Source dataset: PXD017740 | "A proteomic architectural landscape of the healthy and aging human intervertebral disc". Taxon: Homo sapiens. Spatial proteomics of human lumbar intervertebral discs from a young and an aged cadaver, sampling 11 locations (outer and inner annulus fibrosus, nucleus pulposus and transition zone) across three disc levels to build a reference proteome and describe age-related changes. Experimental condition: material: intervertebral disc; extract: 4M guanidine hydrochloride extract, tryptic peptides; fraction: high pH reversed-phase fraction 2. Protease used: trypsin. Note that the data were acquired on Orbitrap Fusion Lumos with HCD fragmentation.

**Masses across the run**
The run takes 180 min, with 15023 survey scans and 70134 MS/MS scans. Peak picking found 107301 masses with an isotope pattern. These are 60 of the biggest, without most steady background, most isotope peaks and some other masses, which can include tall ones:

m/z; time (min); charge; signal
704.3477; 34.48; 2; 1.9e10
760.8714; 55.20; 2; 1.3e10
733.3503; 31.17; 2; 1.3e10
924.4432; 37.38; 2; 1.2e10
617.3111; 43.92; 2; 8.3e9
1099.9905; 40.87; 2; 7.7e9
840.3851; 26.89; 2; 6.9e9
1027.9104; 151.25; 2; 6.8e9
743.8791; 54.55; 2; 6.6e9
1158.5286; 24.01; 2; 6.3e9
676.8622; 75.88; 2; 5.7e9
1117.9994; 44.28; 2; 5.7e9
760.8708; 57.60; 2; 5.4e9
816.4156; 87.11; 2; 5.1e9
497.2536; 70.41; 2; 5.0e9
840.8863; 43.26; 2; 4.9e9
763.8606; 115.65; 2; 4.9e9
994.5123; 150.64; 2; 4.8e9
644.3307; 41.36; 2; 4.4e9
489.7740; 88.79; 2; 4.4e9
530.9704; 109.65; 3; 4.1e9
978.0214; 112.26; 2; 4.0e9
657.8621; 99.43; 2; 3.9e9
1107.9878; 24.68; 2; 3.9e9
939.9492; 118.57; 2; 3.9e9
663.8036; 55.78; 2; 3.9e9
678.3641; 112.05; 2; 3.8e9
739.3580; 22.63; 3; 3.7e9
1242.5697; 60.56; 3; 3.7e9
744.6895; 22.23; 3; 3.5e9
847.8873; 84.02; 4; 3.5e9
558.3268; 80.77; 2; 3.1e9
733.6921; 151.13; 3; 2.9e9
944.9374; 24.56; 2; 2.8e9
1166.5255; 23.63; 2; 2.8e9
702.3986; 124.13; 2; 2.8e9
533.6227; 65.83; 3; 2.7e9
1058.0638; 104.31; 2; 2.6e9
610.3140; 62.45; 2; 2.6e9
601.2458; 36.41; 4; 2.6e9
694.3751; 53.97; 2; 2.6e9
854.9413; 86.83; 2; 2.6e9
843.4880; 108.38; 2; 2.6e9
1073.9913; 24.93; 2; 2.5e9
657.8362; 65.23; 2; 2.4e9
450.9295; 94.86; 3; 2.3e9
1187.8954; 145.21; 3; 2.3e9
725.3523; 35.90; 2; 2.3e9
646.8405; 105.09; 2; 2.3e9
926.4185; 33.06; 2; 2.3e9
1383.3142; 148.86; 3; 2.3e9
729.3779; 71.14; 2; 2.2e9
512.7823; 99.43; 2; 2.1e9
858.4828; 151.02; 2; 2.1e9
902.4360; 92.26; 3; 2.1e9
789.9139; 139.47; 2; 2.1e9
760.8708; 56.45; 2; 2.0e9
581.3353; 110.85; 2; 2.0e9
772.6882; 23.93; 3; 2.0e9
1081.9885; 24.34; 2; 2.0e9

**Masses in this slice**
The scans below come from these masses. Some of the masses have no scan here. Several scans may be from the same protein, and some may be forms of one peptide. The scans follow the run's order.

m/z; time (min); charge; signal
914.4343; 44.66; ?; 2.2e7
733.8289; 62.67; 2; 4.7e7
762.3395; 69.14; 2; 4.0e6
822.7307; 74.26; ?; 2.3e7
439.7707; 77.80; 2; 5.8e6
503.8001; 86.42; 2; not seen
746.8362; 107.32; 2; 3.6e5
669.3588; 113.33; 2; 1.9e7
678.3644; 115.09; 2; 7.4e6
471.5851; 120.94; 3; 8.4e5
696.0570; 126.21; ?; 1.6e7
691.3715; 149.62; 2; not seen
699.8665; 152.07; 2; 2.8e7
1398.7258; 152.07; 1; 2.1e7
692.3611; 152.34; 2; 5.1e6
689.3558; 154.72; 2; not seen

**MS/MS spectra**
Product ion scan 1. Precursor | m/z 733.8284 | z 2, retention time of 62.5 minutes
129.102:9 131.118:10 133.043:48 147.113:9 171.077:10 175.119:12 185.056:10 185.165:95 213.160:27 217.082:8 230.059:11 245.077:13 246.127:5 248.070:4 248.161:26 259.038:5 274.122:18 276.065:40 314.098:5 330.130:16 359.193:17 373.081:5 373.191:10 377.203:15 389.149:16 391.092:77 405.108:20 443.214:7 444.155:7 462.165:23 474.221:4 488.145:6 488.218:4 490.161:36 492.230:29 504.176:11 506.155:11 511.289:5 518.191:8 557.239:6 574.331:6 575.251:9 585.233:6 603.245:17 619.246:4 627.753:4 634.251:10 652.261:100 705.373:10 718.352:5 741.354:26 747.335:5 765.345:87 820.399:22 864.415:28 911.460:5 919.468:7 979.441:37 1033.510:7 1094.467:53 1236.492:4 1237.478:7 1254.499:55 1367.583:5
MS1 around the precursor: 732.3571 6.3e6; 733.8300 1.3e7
Ranked matches:
- VLC[+57.0215]DDVIC[+57.0215]DETK	confident
Source protein: Collagen alpha-1(I) chain (COL1A1, P02452)
Assignments: 129.102 (y1-H2O), 133.043 (C(cam) immonium), 147.113 (y1), 185.165 (a2), 213.160 (b2), 217.082 (internal-DE-CO), 245.077 (internal-DE), 246.127 (internal-LC[+57.0215]-CO), 248.070 (internal-C[+57.0215]D-CO), 248.161 (y2), 274.122 (internal-LC[+57.0215]), 276.065 (internal-C[+57.0215]D), 330.130 (internal-DDV), 359.193 (y3-H2O), 373.191 (b3), 377.203 (y3), 389.149 (internal-LC[+57.0215]D), 391.092 (internal-C[+57.0215]DD), 405.108 (internal-C[+57.0215]DE), 443.214 (internal-DDVI), 474.221 (y4-H2O), 488.218 (b4), 490.161 (internal-C[+57.0215]DDV), 492.230 (y4), 504.176 (internal-LC[+57.0215]DD), 506.155 (internal-C[+57.0215]DET), 518.191 (internal-IC[+57.0215]DE), 575.251 (a5), 585.233 (b5-H2O), 603.245 (b5), 619.246 (y10-NH3 2+), 627.753 (y10 2+), 634.251 (y5-H2O), 652.261 (y5), 747.335 (y6-H2O), 765.345 (y6), 864.415 (y7), 979.441 (y8), 1094.467 (y9), 1236.492 (y10-H2O), 1237.478 (y10-NH3), 1254.499 (y10), 1367.583 (y11)

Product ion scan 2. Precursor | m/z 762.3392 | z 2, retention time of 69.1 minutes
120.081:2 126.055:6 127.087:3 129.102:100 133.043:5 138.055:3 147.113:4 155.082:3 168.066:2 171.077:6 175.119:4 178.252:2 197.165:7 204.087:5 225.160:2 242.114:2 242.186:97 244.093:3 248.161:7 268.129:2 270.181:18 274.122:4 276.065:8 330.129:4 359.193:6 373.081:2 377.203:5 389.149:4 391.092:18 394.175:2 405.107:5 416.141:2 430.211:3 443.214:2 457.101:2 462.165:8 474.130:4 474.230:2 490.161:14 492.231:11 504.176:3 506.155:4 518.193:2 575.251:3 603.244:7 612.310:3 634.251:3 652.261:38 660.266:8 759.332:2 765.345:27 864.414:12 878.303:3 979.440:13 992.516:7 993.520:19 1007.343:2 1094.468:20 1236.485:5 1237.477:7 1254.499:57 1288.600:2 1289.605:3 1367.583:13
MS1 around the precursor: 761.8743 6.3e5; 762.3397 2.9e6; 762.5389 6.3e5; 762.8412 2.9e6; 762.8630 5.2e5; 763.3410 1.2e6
Relative to scan 1, this peptide measures about 57.02 Da heavier. Recurring here: scan 1's y4, y5, y6, y7, y8, y9, y10 and y11. Shifted by that mass: that scan's b2 to 270.181, b3 to 430.211, b5 to 660.266.
Ranked matches:
- [+57.0215]-VLC[+57.0215]DDVIC[+57.0215]DETK	likely
Source protein: Collagen alpha-1(I) chain (COL1A1, P02452), if the peptide is right
Assignments: 129.102 (a1), 133.043 (C(cam) immonium), 147.113 (y1), 242.186 (a2), 248.161 (y2), 270.181 (b2), 274.122 (internal-LC[+57.0215]), 276.065 (internal-C[+57.0215]D), 330.129 (internal-DDV), 359.193 (y3-H2O), 377.203 (y3), 389.149 (internal-LC[+57.0215]D), 391.092 (internal-C[+57.0215]DD), 405.107 (internal-C[+57.0215]DE), 430.211 (b3), 443.214 (internal-DDVI), 490.161 (internal-C[+57.0215]DDV), 492.231 (y4), 504.176 (internal-LC[+57.0215]DD), 506.155 (internal-C[+57.0215]DET), 518.193 (internal-IC[+57.0215]DE), 634.251 (y5-H2O), 652.261 (y5), 660.266 (b5), 759.332 (b6), 765.345 (y6), 864.414 (y7), 979.440 (y8), 1094.468 (y9), 1236.485 (y10-H2O), 1237.477 (y10-NH3), 1254.499 (y10), 1367.583 (y11)

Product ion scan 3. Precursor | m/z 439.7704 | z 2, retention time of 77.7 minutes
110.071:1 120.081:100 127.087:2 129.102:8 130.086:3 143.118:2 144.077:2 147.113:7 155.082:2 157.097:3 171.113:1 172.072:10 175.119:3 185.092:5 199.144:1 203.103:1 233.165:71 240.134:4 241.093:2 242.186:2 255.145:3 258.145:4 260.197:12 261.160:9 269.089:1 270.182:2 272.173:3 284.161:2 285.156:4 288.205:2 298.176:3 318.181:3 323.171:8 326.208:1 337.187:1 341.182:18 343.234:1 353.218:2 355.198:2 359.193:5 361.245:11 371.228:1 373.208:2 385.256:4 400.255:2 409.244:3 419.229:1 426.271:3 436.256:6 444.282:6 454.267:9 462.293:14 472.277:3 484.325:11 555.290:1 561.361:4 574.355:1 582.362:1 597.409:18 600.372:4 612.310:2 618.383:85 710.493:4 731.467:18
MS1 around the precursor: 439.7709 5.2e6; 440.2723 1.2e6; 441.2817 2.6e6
Ranked matches:
- FLGVTTLK	confident
Source protein: Chondroadherin (CHAD, O15335)
Assignments: 120.081 (F immonium), 129.102 (y1-H2O), 130.086 (y1-NH3), 143.118 (internal-LG-CO), 147.113 (y1), 157.097 (internal-GV), 171.113 (internal-LG), 185.092 (internal-TT-H2O), 203.103 (internal-TT), 233.165 (a2), 240.134 (internal-GVT-H2O), 242.186 (y2-H2O), 258.145 (internal-GVT), 260.197 (y2), 261.160 (b2), 270.182 (internal-LGV), 318.181 (b3), 343.234 (y3-H2O), 359.193 (internal-GVTT), 361.245 (y3), 371.228 (internal-LGVT), 444.282 (y4-H2O), 462.293 (y4), 561.361 (y5), 600.372 (y6-H2O), 618.383 (y6), 731.467 (y7)

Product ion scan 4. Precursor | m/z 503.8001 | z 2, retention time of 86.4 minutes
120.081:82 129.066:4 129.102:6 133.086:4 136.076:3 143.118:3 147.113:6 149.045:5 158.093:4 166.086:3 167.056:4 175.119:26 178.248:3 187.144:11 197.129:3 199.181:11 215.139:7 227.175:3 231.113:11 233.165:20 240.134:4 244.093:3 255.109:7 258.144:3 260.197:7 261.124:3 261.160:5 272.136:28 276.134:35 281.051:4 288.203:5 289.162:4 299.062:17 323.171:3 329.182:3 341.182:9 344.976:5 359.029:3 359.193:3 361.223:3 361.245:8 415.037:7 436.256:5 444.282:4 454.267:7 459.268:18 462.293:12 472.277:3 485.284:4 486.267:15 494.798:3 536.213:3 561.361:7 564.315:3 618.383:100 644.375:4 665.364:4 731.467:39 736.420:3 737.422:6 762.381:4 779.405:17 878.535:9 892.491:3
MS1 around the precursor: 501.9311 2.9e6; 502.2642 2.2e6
Compared with scan 3, the neutral mass is about 128.06 Da heavier. Shared peaks include scan 3's y1, y2, y3, y4, y5, y6 and y7.
Ranked matches:
- GAFLGVTTLK	confident
Source protein: Chondroadherin (CHAD, O15335)
Assignments: 120.081 (F immonium), 129.066 (b2), 129.102 (y1-H2O), 147.113 (y1), 187.144 (internal-TL-CO), 197.129 (internal-TL-H2O), 215.139 (internal-TL), 233.165 (internal-FL-CO), 240.134 (internal-GVT-H2O), 258.144 (internal-GVT), 260.197 (y2), 261.160 (internal-FL), 276.134 (b3), 359.193 (internal-GVTT), 361.245 (y3), 444.282 (y4-H2O), 462.293 (y4), 494.798 (precursor-H2O 2+), 561.361 (y5), 618.383 (y6), 731.467 (y7), 878.535 (y8)

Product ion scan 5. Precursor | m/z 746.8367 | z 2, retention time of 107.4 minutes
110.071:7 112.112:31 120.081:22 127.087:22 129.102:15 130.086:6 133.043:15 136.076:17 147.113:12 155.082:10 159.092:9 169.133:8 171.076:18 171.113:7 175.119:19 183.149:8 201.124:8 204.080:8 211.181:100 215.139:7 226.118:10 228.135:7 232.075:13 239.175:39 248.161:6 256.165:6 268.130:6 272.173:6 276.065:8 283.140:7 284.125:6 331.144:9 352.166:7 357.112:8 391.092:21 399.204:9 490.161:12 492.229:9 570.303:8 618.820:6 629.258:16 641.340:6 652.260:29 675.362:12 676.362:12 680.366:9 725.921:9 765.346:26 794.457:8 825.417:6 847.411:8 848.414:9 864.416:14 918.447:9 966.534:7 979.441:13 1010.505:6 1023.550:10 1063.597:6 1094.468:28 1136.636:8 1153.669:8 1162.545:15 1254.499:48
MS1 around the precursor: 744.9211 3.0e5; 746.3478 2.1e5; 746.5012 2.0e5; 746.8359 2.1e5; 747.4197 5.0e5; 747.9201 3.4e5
Relative to scan 1, this peptide measures about 26.02 Da heavier. Recurring here: scan 1's y2, y4, y5, y6, y7, y8, y9 and y10. Moved by the same mass: that scan's b2 to 239.175, b3 to 399.204, b5 to 629.258.
Ranked matches:
- [+26.0157]-VLC[+57.0215]DDVIC[+57.0215]DETK	likely
Source protein: Collagen alpha-1(I) chain (COL1A1, P02452), if the peptide is right
Assignments: 129.102 (y1-H2O), 130.086 (y1-NH3), 133.043 (C(cam) immonium), 147.113 (y1), 211.181 (a2), 239.175 (b2), 248.161 (y2), 276.065 (internal-C[+57.0215]D), 391.092 (internal-C[+57.0215]DD), 399.204 (b3), 490.161 (internal-C[+57.0215]DDV), 492.229 (y4), 629.258 (b5), 652.260 (y5), 765.346 (y6), 864.416 (y7), 979.441 (y8), 1094.468 (y9), 1254.499 (y10)

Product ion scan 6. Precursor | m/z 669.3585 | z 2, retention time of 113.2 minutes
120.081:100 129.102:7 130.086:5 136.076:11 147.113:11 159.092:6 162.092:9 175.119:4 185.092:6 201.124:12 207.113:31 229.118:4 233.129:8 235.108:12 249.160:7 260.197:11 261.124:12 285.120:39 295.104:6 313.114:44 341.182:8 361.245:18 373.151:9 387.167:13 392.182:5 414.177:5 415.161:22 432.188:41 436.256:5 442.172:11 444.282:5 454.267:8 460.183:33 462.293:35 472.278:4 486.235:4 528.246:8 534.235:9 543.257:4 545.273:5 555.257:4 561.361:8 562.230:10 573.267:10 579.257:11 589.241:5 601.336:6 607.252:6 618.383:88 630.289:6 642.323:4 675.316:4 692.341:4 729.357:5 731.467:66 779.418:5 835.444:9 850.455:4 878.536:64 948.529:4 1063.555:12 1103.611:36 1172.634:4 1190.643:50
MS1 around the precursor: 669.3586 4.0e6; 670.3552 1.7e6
Relative to scan 4, this peptide measures about 331.12 Da heavier. Shared peaks include that scan's y1, y2, y3, y4, y5, y6, y7 and y8. Shifted by that mass: scan 4's b2 to 460.183 (b5 here), b3 to 607.252 (b6 here).
Ranked matches:
- FSD[-18.0106]GAFLGVTTLK	probable
Source protein: Chondroadherin (CHAD, O15335)
Assignments: 120.081 (F immonium), 129.102 (y1-H2O), 130.086 (y1-NH3), 147.113 (y1), 201.124 (internal-VT), 207.113 (a2), 235.108 (b2), 260.197 (y2), 313.114 (internal-SD[-18.0106]GA), 361.245 (y3), 373.151 (internal-D[-18.0106]GAF), 432.188 (a5), 442.172 (b5-H2O), 444.282 (y4-H2O), 460.183 (b5), 462.293 (y4), 561.361 (y5), 579.257 (a6), 589.241 (b6-H2O), 607.252 (b6), 618.383 (y6), 731.467 (y7), 878.536 (y8), 1103.611 (y11), 1172.634 (y12-H2O), 1190.643 (y12)

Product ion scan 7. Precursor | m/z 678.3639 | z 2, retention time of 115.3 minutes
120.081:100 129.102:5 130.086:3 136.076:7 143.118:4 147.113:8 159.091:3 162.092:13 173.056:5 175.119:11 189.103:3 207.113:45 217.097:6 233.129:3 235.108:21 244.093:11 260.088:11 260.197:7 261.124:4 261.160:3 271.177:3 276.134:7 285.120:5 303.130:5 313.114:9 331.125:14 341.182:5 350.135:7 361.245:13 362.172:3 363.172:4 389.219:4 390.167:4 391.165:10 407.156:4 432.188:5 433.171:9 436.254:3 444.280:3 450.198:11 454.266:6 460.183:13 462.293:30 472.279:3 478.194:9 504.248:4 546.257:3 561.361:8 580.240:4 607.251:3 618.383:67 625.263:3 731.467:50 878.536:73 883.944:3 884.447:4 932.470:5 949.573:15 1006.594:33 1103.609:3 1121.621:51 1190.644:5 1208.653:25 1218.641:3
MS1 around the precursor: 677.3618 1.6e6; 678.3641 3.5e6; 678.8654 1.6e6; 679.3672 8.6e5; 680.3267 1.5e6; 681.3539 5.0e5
Relative to scan 6, this peptide measures about 18.01 Da heavier. Shared peaks include scan 6's y1, y2, y3, y4, y5, y6, y7 and y8. Shifted by that mass: that scan's b5 to 478.194, b6 to 625.263, y11 to 1121.621, y12 to 1208.653.
Ranked matches:
- FSDGAFLGVTTLK	confident
Source protein: Chondroadherin (CHAD, O15335)
Assignments: 120.081 (F immonium), 129.102 (y1-H2O), 130.086 (y1-NH3), 147.113 (y1), 173.056 (internal-DG), 207.113 (a2), 217.097 (b2-H2O), 235.108 (b2), 244.093 (internal-DGA), 260.088 (internal-SDG), 260.197 (y2), 261.160 (internal-FL), 276.134 (internal-GAF), 331.125 (internal-SDGA), 350.135 (b3), 361.245 (y3), 389.219 (internal-GAFL), 407.156 (b4), 444.280 (y4-H2O), 450.198 (a5), 460.183 (b5-H2O), 462.293 (y4), 478.194 (b5), 561.361 (y5), 607.251 (b6-H2O), 618.383 (y6), 625.263 (b6), 731.467 (y7), 878.536 (y8), 949.573 (y9), 1006.594 (y10), 1103.609 (y11-H2O), 1121.621 (y11), 1190.644 (y12-H2O), 1208.653 (y12)

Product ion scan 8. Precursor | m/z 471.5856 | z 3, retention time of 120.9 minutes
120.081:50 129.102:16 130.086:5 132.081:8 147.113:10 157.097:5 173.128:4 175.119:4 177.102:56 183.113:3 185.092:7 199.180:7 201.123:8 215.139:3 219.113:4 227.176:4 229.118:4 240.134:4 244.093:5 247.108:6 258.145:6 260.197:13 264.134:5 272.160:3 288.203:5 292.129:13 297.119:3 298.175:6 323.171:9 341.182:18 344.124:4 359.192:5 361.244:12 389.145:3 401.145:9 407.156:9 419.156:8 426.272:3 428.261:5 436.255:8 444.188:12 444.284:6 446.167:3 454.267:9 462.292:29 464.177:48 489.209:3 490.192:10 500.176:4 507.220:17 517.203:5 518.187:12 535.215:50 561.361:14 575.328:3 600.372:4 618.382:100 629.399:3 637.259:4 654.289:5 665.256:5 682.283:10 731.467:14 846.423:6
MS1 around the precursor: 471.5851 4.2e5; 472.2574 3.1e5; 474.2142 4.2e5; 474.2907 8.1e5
Compared with scan 7, the neutral mass is about 57.02 Da heavier. Shared peaks include scan 7's y1, y2, y3, y4, y5, y6 and y7. Moved by the same mass: scan 7's b2 to 292.129, b3 to 407.156, b4 to 464.177, b5 to 535.215, b6 to 682.283.
Ranked matches:
- [+57.0215]-FSDGAFLGVTTLK	likely
Source protein: Chondroadherin (CHAD, O15335), if the peptide is right
Assignments: 120.081 (F immonium), 129.102 (y1-H2O), 130.086 (y1-NH3), 147.113 (y1), 157.097 (internal-GV), 173.128 (internal-VT-CO), 177.102 (a1), 183.113 (internal-VT-H2O), 201.123 (internal-VT), 215.139 (internal-TL), 219.113 (internal-AF), 240.134 (internal-GVT-H2O), 244.093 (internal-DGA), 258.145 (internal-GVT), 260.197 (y2), 264.134 (a2), 292.129 (b2), 359.192 (internal-GVTT), 361.244 (y3), 389.145 (b3-H2O), 407.156 (b3), 444.284 (y4-H2O), 446.167 (b4-H2O), 462.292 (y4), 464.177 (b4), 507.220 (a5), 517.203 (b5-H2O), 535.215 (b5), 561.361 (y5), 600.372 (y6-H2O), 618.382 (y6), 654.289 (a6), 682.283 (b6), 731.467 (y7)

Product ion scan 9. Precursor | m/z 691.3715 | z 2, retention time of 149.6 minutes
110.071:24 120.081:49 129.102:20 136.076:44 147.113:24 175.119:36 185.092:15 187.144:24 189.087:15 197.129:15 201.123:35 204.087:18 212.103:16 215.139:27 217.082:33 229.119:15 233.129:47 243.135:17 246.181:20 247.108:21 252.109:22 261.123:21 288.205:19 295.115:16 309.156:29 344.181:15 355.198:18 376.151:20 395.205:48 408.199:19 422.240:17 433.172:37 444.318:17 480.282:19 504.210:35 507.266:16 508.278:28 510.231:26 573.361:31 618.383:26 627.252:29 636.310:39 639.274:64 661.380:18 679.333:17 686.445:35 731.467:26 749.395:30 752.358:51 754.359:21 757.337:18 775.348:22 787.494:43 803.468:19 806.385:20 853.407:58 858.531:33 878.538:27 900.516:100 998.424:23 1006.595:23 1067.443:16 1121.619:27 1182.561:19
Compared with scan 7, the neutral mass is about 26.02 Da heavier. Shared peaks include scan 7's y1, y6, y7, y8, y10 and y11. Moved by the same mass: that scan's b2 to 261.123, b3 to 376.151, b4 to 433.172, b5 to 504.210.
Ranked matches:
- [+26.0157]-FSDGAFLGVTTLK	probable
Source protein: Chondroadherin (CHAD, O15335)
Assignments: 120.081 (F immonium), 129.102 (y1-H2O), 147.113 (y1), 233.129 (a2), 261.123 (b2), 376.151 (b3), 433.172 (b4), 504.210 (b5), 618.383 (y6), 731.467 (y7), 878.538 (y8), 1006.595 (y10), 1121.619 (y11)

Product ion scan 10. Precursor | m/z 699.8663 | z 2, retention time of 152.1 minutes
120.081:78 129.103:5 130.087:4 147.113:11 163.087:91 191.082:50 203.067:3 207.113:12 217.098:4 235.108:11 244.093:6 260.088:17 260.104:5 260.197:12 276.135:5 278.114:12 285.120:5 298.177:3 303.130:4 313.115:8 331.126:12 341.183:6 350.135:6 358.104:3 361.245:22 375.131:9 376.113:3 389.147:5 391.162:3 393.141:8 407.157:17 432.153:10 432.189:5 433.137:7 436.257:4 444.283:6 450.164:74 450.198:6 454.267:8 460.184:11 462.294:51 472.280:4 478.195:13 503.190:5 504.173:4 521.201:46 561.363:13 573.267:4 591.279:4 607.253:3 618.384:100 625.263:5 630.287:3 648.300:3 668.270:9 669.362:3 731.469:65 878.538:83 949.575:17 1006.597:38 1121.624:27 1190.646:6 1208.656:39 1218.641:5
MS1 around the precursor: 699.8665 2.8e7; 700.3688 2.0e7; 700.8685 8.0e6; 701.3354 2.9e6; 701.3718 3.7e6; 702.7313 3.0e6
Against scan 7, the neutral mass is about 43.00 Da heavier. The peaks in common include scan 7's y5, y6, y7, y8, y9, y10, y11 and y12. Moved by the same mass: that scan's b2 to 278.114, b3 to 393.141, b4 to 450.164, b5 to 521.201, b6 to 668.270.
Ranked matches:
- [+43.0058]-FSDGAFLGVTTLK	probable
Source protein: Chondroadherin (CHAD, O15335)
Assignments: 120.081 (F immonium), 129.103 (y1-H2O), 130.087 (y1-NH3), 147.113 (y1), 163.087 (a1), 191.082 (b1), 203.067 (internal-SD), 244.093 (internal-DGA), 260.088 (internal-SDG), 260.104 (b2-H2O), 260.197 (y2), 276.135 (internal-GAF), 278.114 (b2), 331.126 (internal-SDGA), 361.245 (y3), 375.131 (b3-H2O), 391.162 (internal-DGAF), 393.141 (b3), 432.153 (b4-H2O), 444.283 (y4-H2O), 450.164 (b4), 462.294 (y4), 503.190 (b5-H2O), 521.201 (b5), 561.363 (y5), 618.384 (y6), 668.270 (b6), 731.469 (y7), 878.538 (y8), 949.575 (y9), 1006.597 (y10), 1121.624 (y11), 1190.646 (y12-H2O), 1208.656 (y12)

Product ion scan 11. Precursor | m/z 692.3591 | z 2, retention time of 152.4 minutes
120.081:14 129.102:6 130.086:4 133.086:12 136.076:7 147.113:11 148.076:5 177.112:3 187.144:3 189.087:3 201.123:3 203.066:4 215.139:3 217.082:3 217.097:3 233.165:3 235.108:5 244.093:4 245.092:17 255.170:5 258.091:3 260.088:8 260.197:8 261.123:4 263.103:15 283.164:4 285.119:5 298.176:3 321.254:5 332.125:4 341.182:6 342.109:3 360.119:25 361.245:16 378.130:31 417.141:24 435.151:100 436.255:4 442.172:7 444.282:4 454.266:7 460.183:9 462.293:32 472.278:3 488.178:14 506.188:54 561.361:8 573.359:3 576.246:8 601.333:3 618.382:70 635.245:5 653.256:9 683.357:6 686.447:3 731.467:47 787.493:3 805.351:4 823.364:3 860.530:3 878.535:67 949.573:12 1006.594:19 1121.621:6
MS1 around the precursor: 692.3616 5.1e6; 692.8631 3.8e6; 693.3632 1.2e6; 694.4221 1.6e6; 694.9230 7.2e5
Relative to scan 7, this peptide measures about 27.99 Da heavier. Recurring here: scan 7's y4, y5, y6, y7, y8, y9, y10 and y11. Shifted by that mass: that scan's b2 to 263.103, b3 to 378.130, b4 to 435.151, b5 to 506.188, b6 to 653.256.
Ranked matches:
- [+27.9949]-FSDGAFLGVTTLK	likely
- FS[+27.9949]DGAFLGVTTLK	unlikely
Same sequence; the site is what is uncertain.
Source protein: Chondroadherin (CHAD, O15335)
Assignments under the best match: 120.081 (F immonium), 129.102 (y1-H2O), 130.086 (y1-NH3), 147.113 (y1), 148.076 (a1), 187.144 (internal-TL-CO), 201.123 (internal-VT), 203.066 (internal-SD), 215.139 (internal-TL), 235.108 (a2), 244.093 (internal-DGA), 245.092 (b2-H2O), 260.088 (internal-SDG), 260.197 (y2), 263.103 (b2), 360.119 (b3-H2O), 361.245 (y3), 378.130 (b3), 417.141 (b4-H2O), 435.151 (b4), 444.282 (y4-H2O), 462.293 (y4), 488.178 (b5-H2O), 506.188 (b5), 561.361 (y5), 618.382 (y6), 635.245 (b6-H2O), 653.256 (b6), 683.357 (precursor-H2O 2+), 731.467 (y7), 805.351 (b8-H2O), 823.364 (b8), 860.530 (y8-H2O), 878.535 (y8), 949.573 (y9), 1006.594 (y10), 1121.621 (y11)

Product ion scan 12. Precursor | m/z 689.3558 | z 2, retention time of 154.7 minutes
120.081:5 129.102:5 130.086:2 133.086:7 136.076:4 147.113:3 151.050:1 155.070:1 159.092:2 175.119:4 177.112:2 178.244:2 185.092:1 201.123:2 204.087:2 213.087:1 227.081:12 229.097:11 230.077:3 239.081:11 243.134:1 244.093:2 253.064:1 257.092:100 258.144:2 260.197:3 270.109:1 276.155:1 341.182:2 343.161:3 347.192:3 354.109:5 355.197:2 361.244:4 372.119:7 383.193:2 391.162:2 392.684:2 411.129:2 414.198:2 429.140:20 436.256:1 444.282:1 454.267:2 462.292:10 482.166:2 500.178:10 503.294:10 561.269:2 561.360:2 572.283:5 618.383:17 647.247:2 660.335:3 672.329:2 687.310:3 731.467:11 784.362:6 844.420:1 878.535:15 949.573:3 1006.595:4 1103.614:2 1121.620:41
Ranked matches: no reliable match

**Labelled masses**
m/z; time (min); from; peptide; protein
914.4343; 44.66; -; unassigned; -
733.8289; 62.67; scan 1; VLC[+57.0215]DDVIC[+57.0215]DETK; COL1A1
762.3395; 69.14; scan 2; [+57.0215]-VLC[+57.0215]DDVIC[+57.0215]DETK (uncertain); COL1A1, if the peptide is right
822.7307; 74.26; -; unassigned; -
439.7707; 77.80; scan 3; FLGVTTLK; CHAD
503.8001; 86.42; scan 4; GAFLGVTTLK; CHAD
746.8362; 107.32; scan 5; [+26.0157]-VLC[+57.0215]DDVIC[+57.0215]DETK (uncertain); COL1A1, if the peptide is right
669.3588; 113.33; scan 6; FSD[-18.0106]GAFLGVTTLK; CHAD
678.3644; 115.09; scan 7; FSDGAFLGVTTLK; CHAD
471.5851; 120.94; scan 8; [+57.0215]-FSDGAFLGVTTLK (uncertain); CHAD, if the peptide is right
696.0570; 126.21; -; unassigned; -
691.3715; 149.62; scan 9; [+26.0157]-FSDGAFLGVTTLK; CHAD
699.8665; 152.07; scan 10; [+43.0058]-FSDGAFLGVTTLK; CHAD
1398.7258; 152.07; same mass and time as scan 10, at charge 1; [+43.0058]-FSDGAFLGVTTLK; CHAD
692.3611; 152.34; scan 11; [+27.9949]-FSDGAFLGVTTLK (site uncertain); CHAD
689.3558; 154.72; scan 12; unassigned; -

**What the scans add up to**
- Scans 3, 4, 6, 7, 9, 10 and 11: 3 peptides of Chondroadherin (CHAD, O15335). These scans cover residues 259-271 of its 359 residues. Scan 8 may belong here too.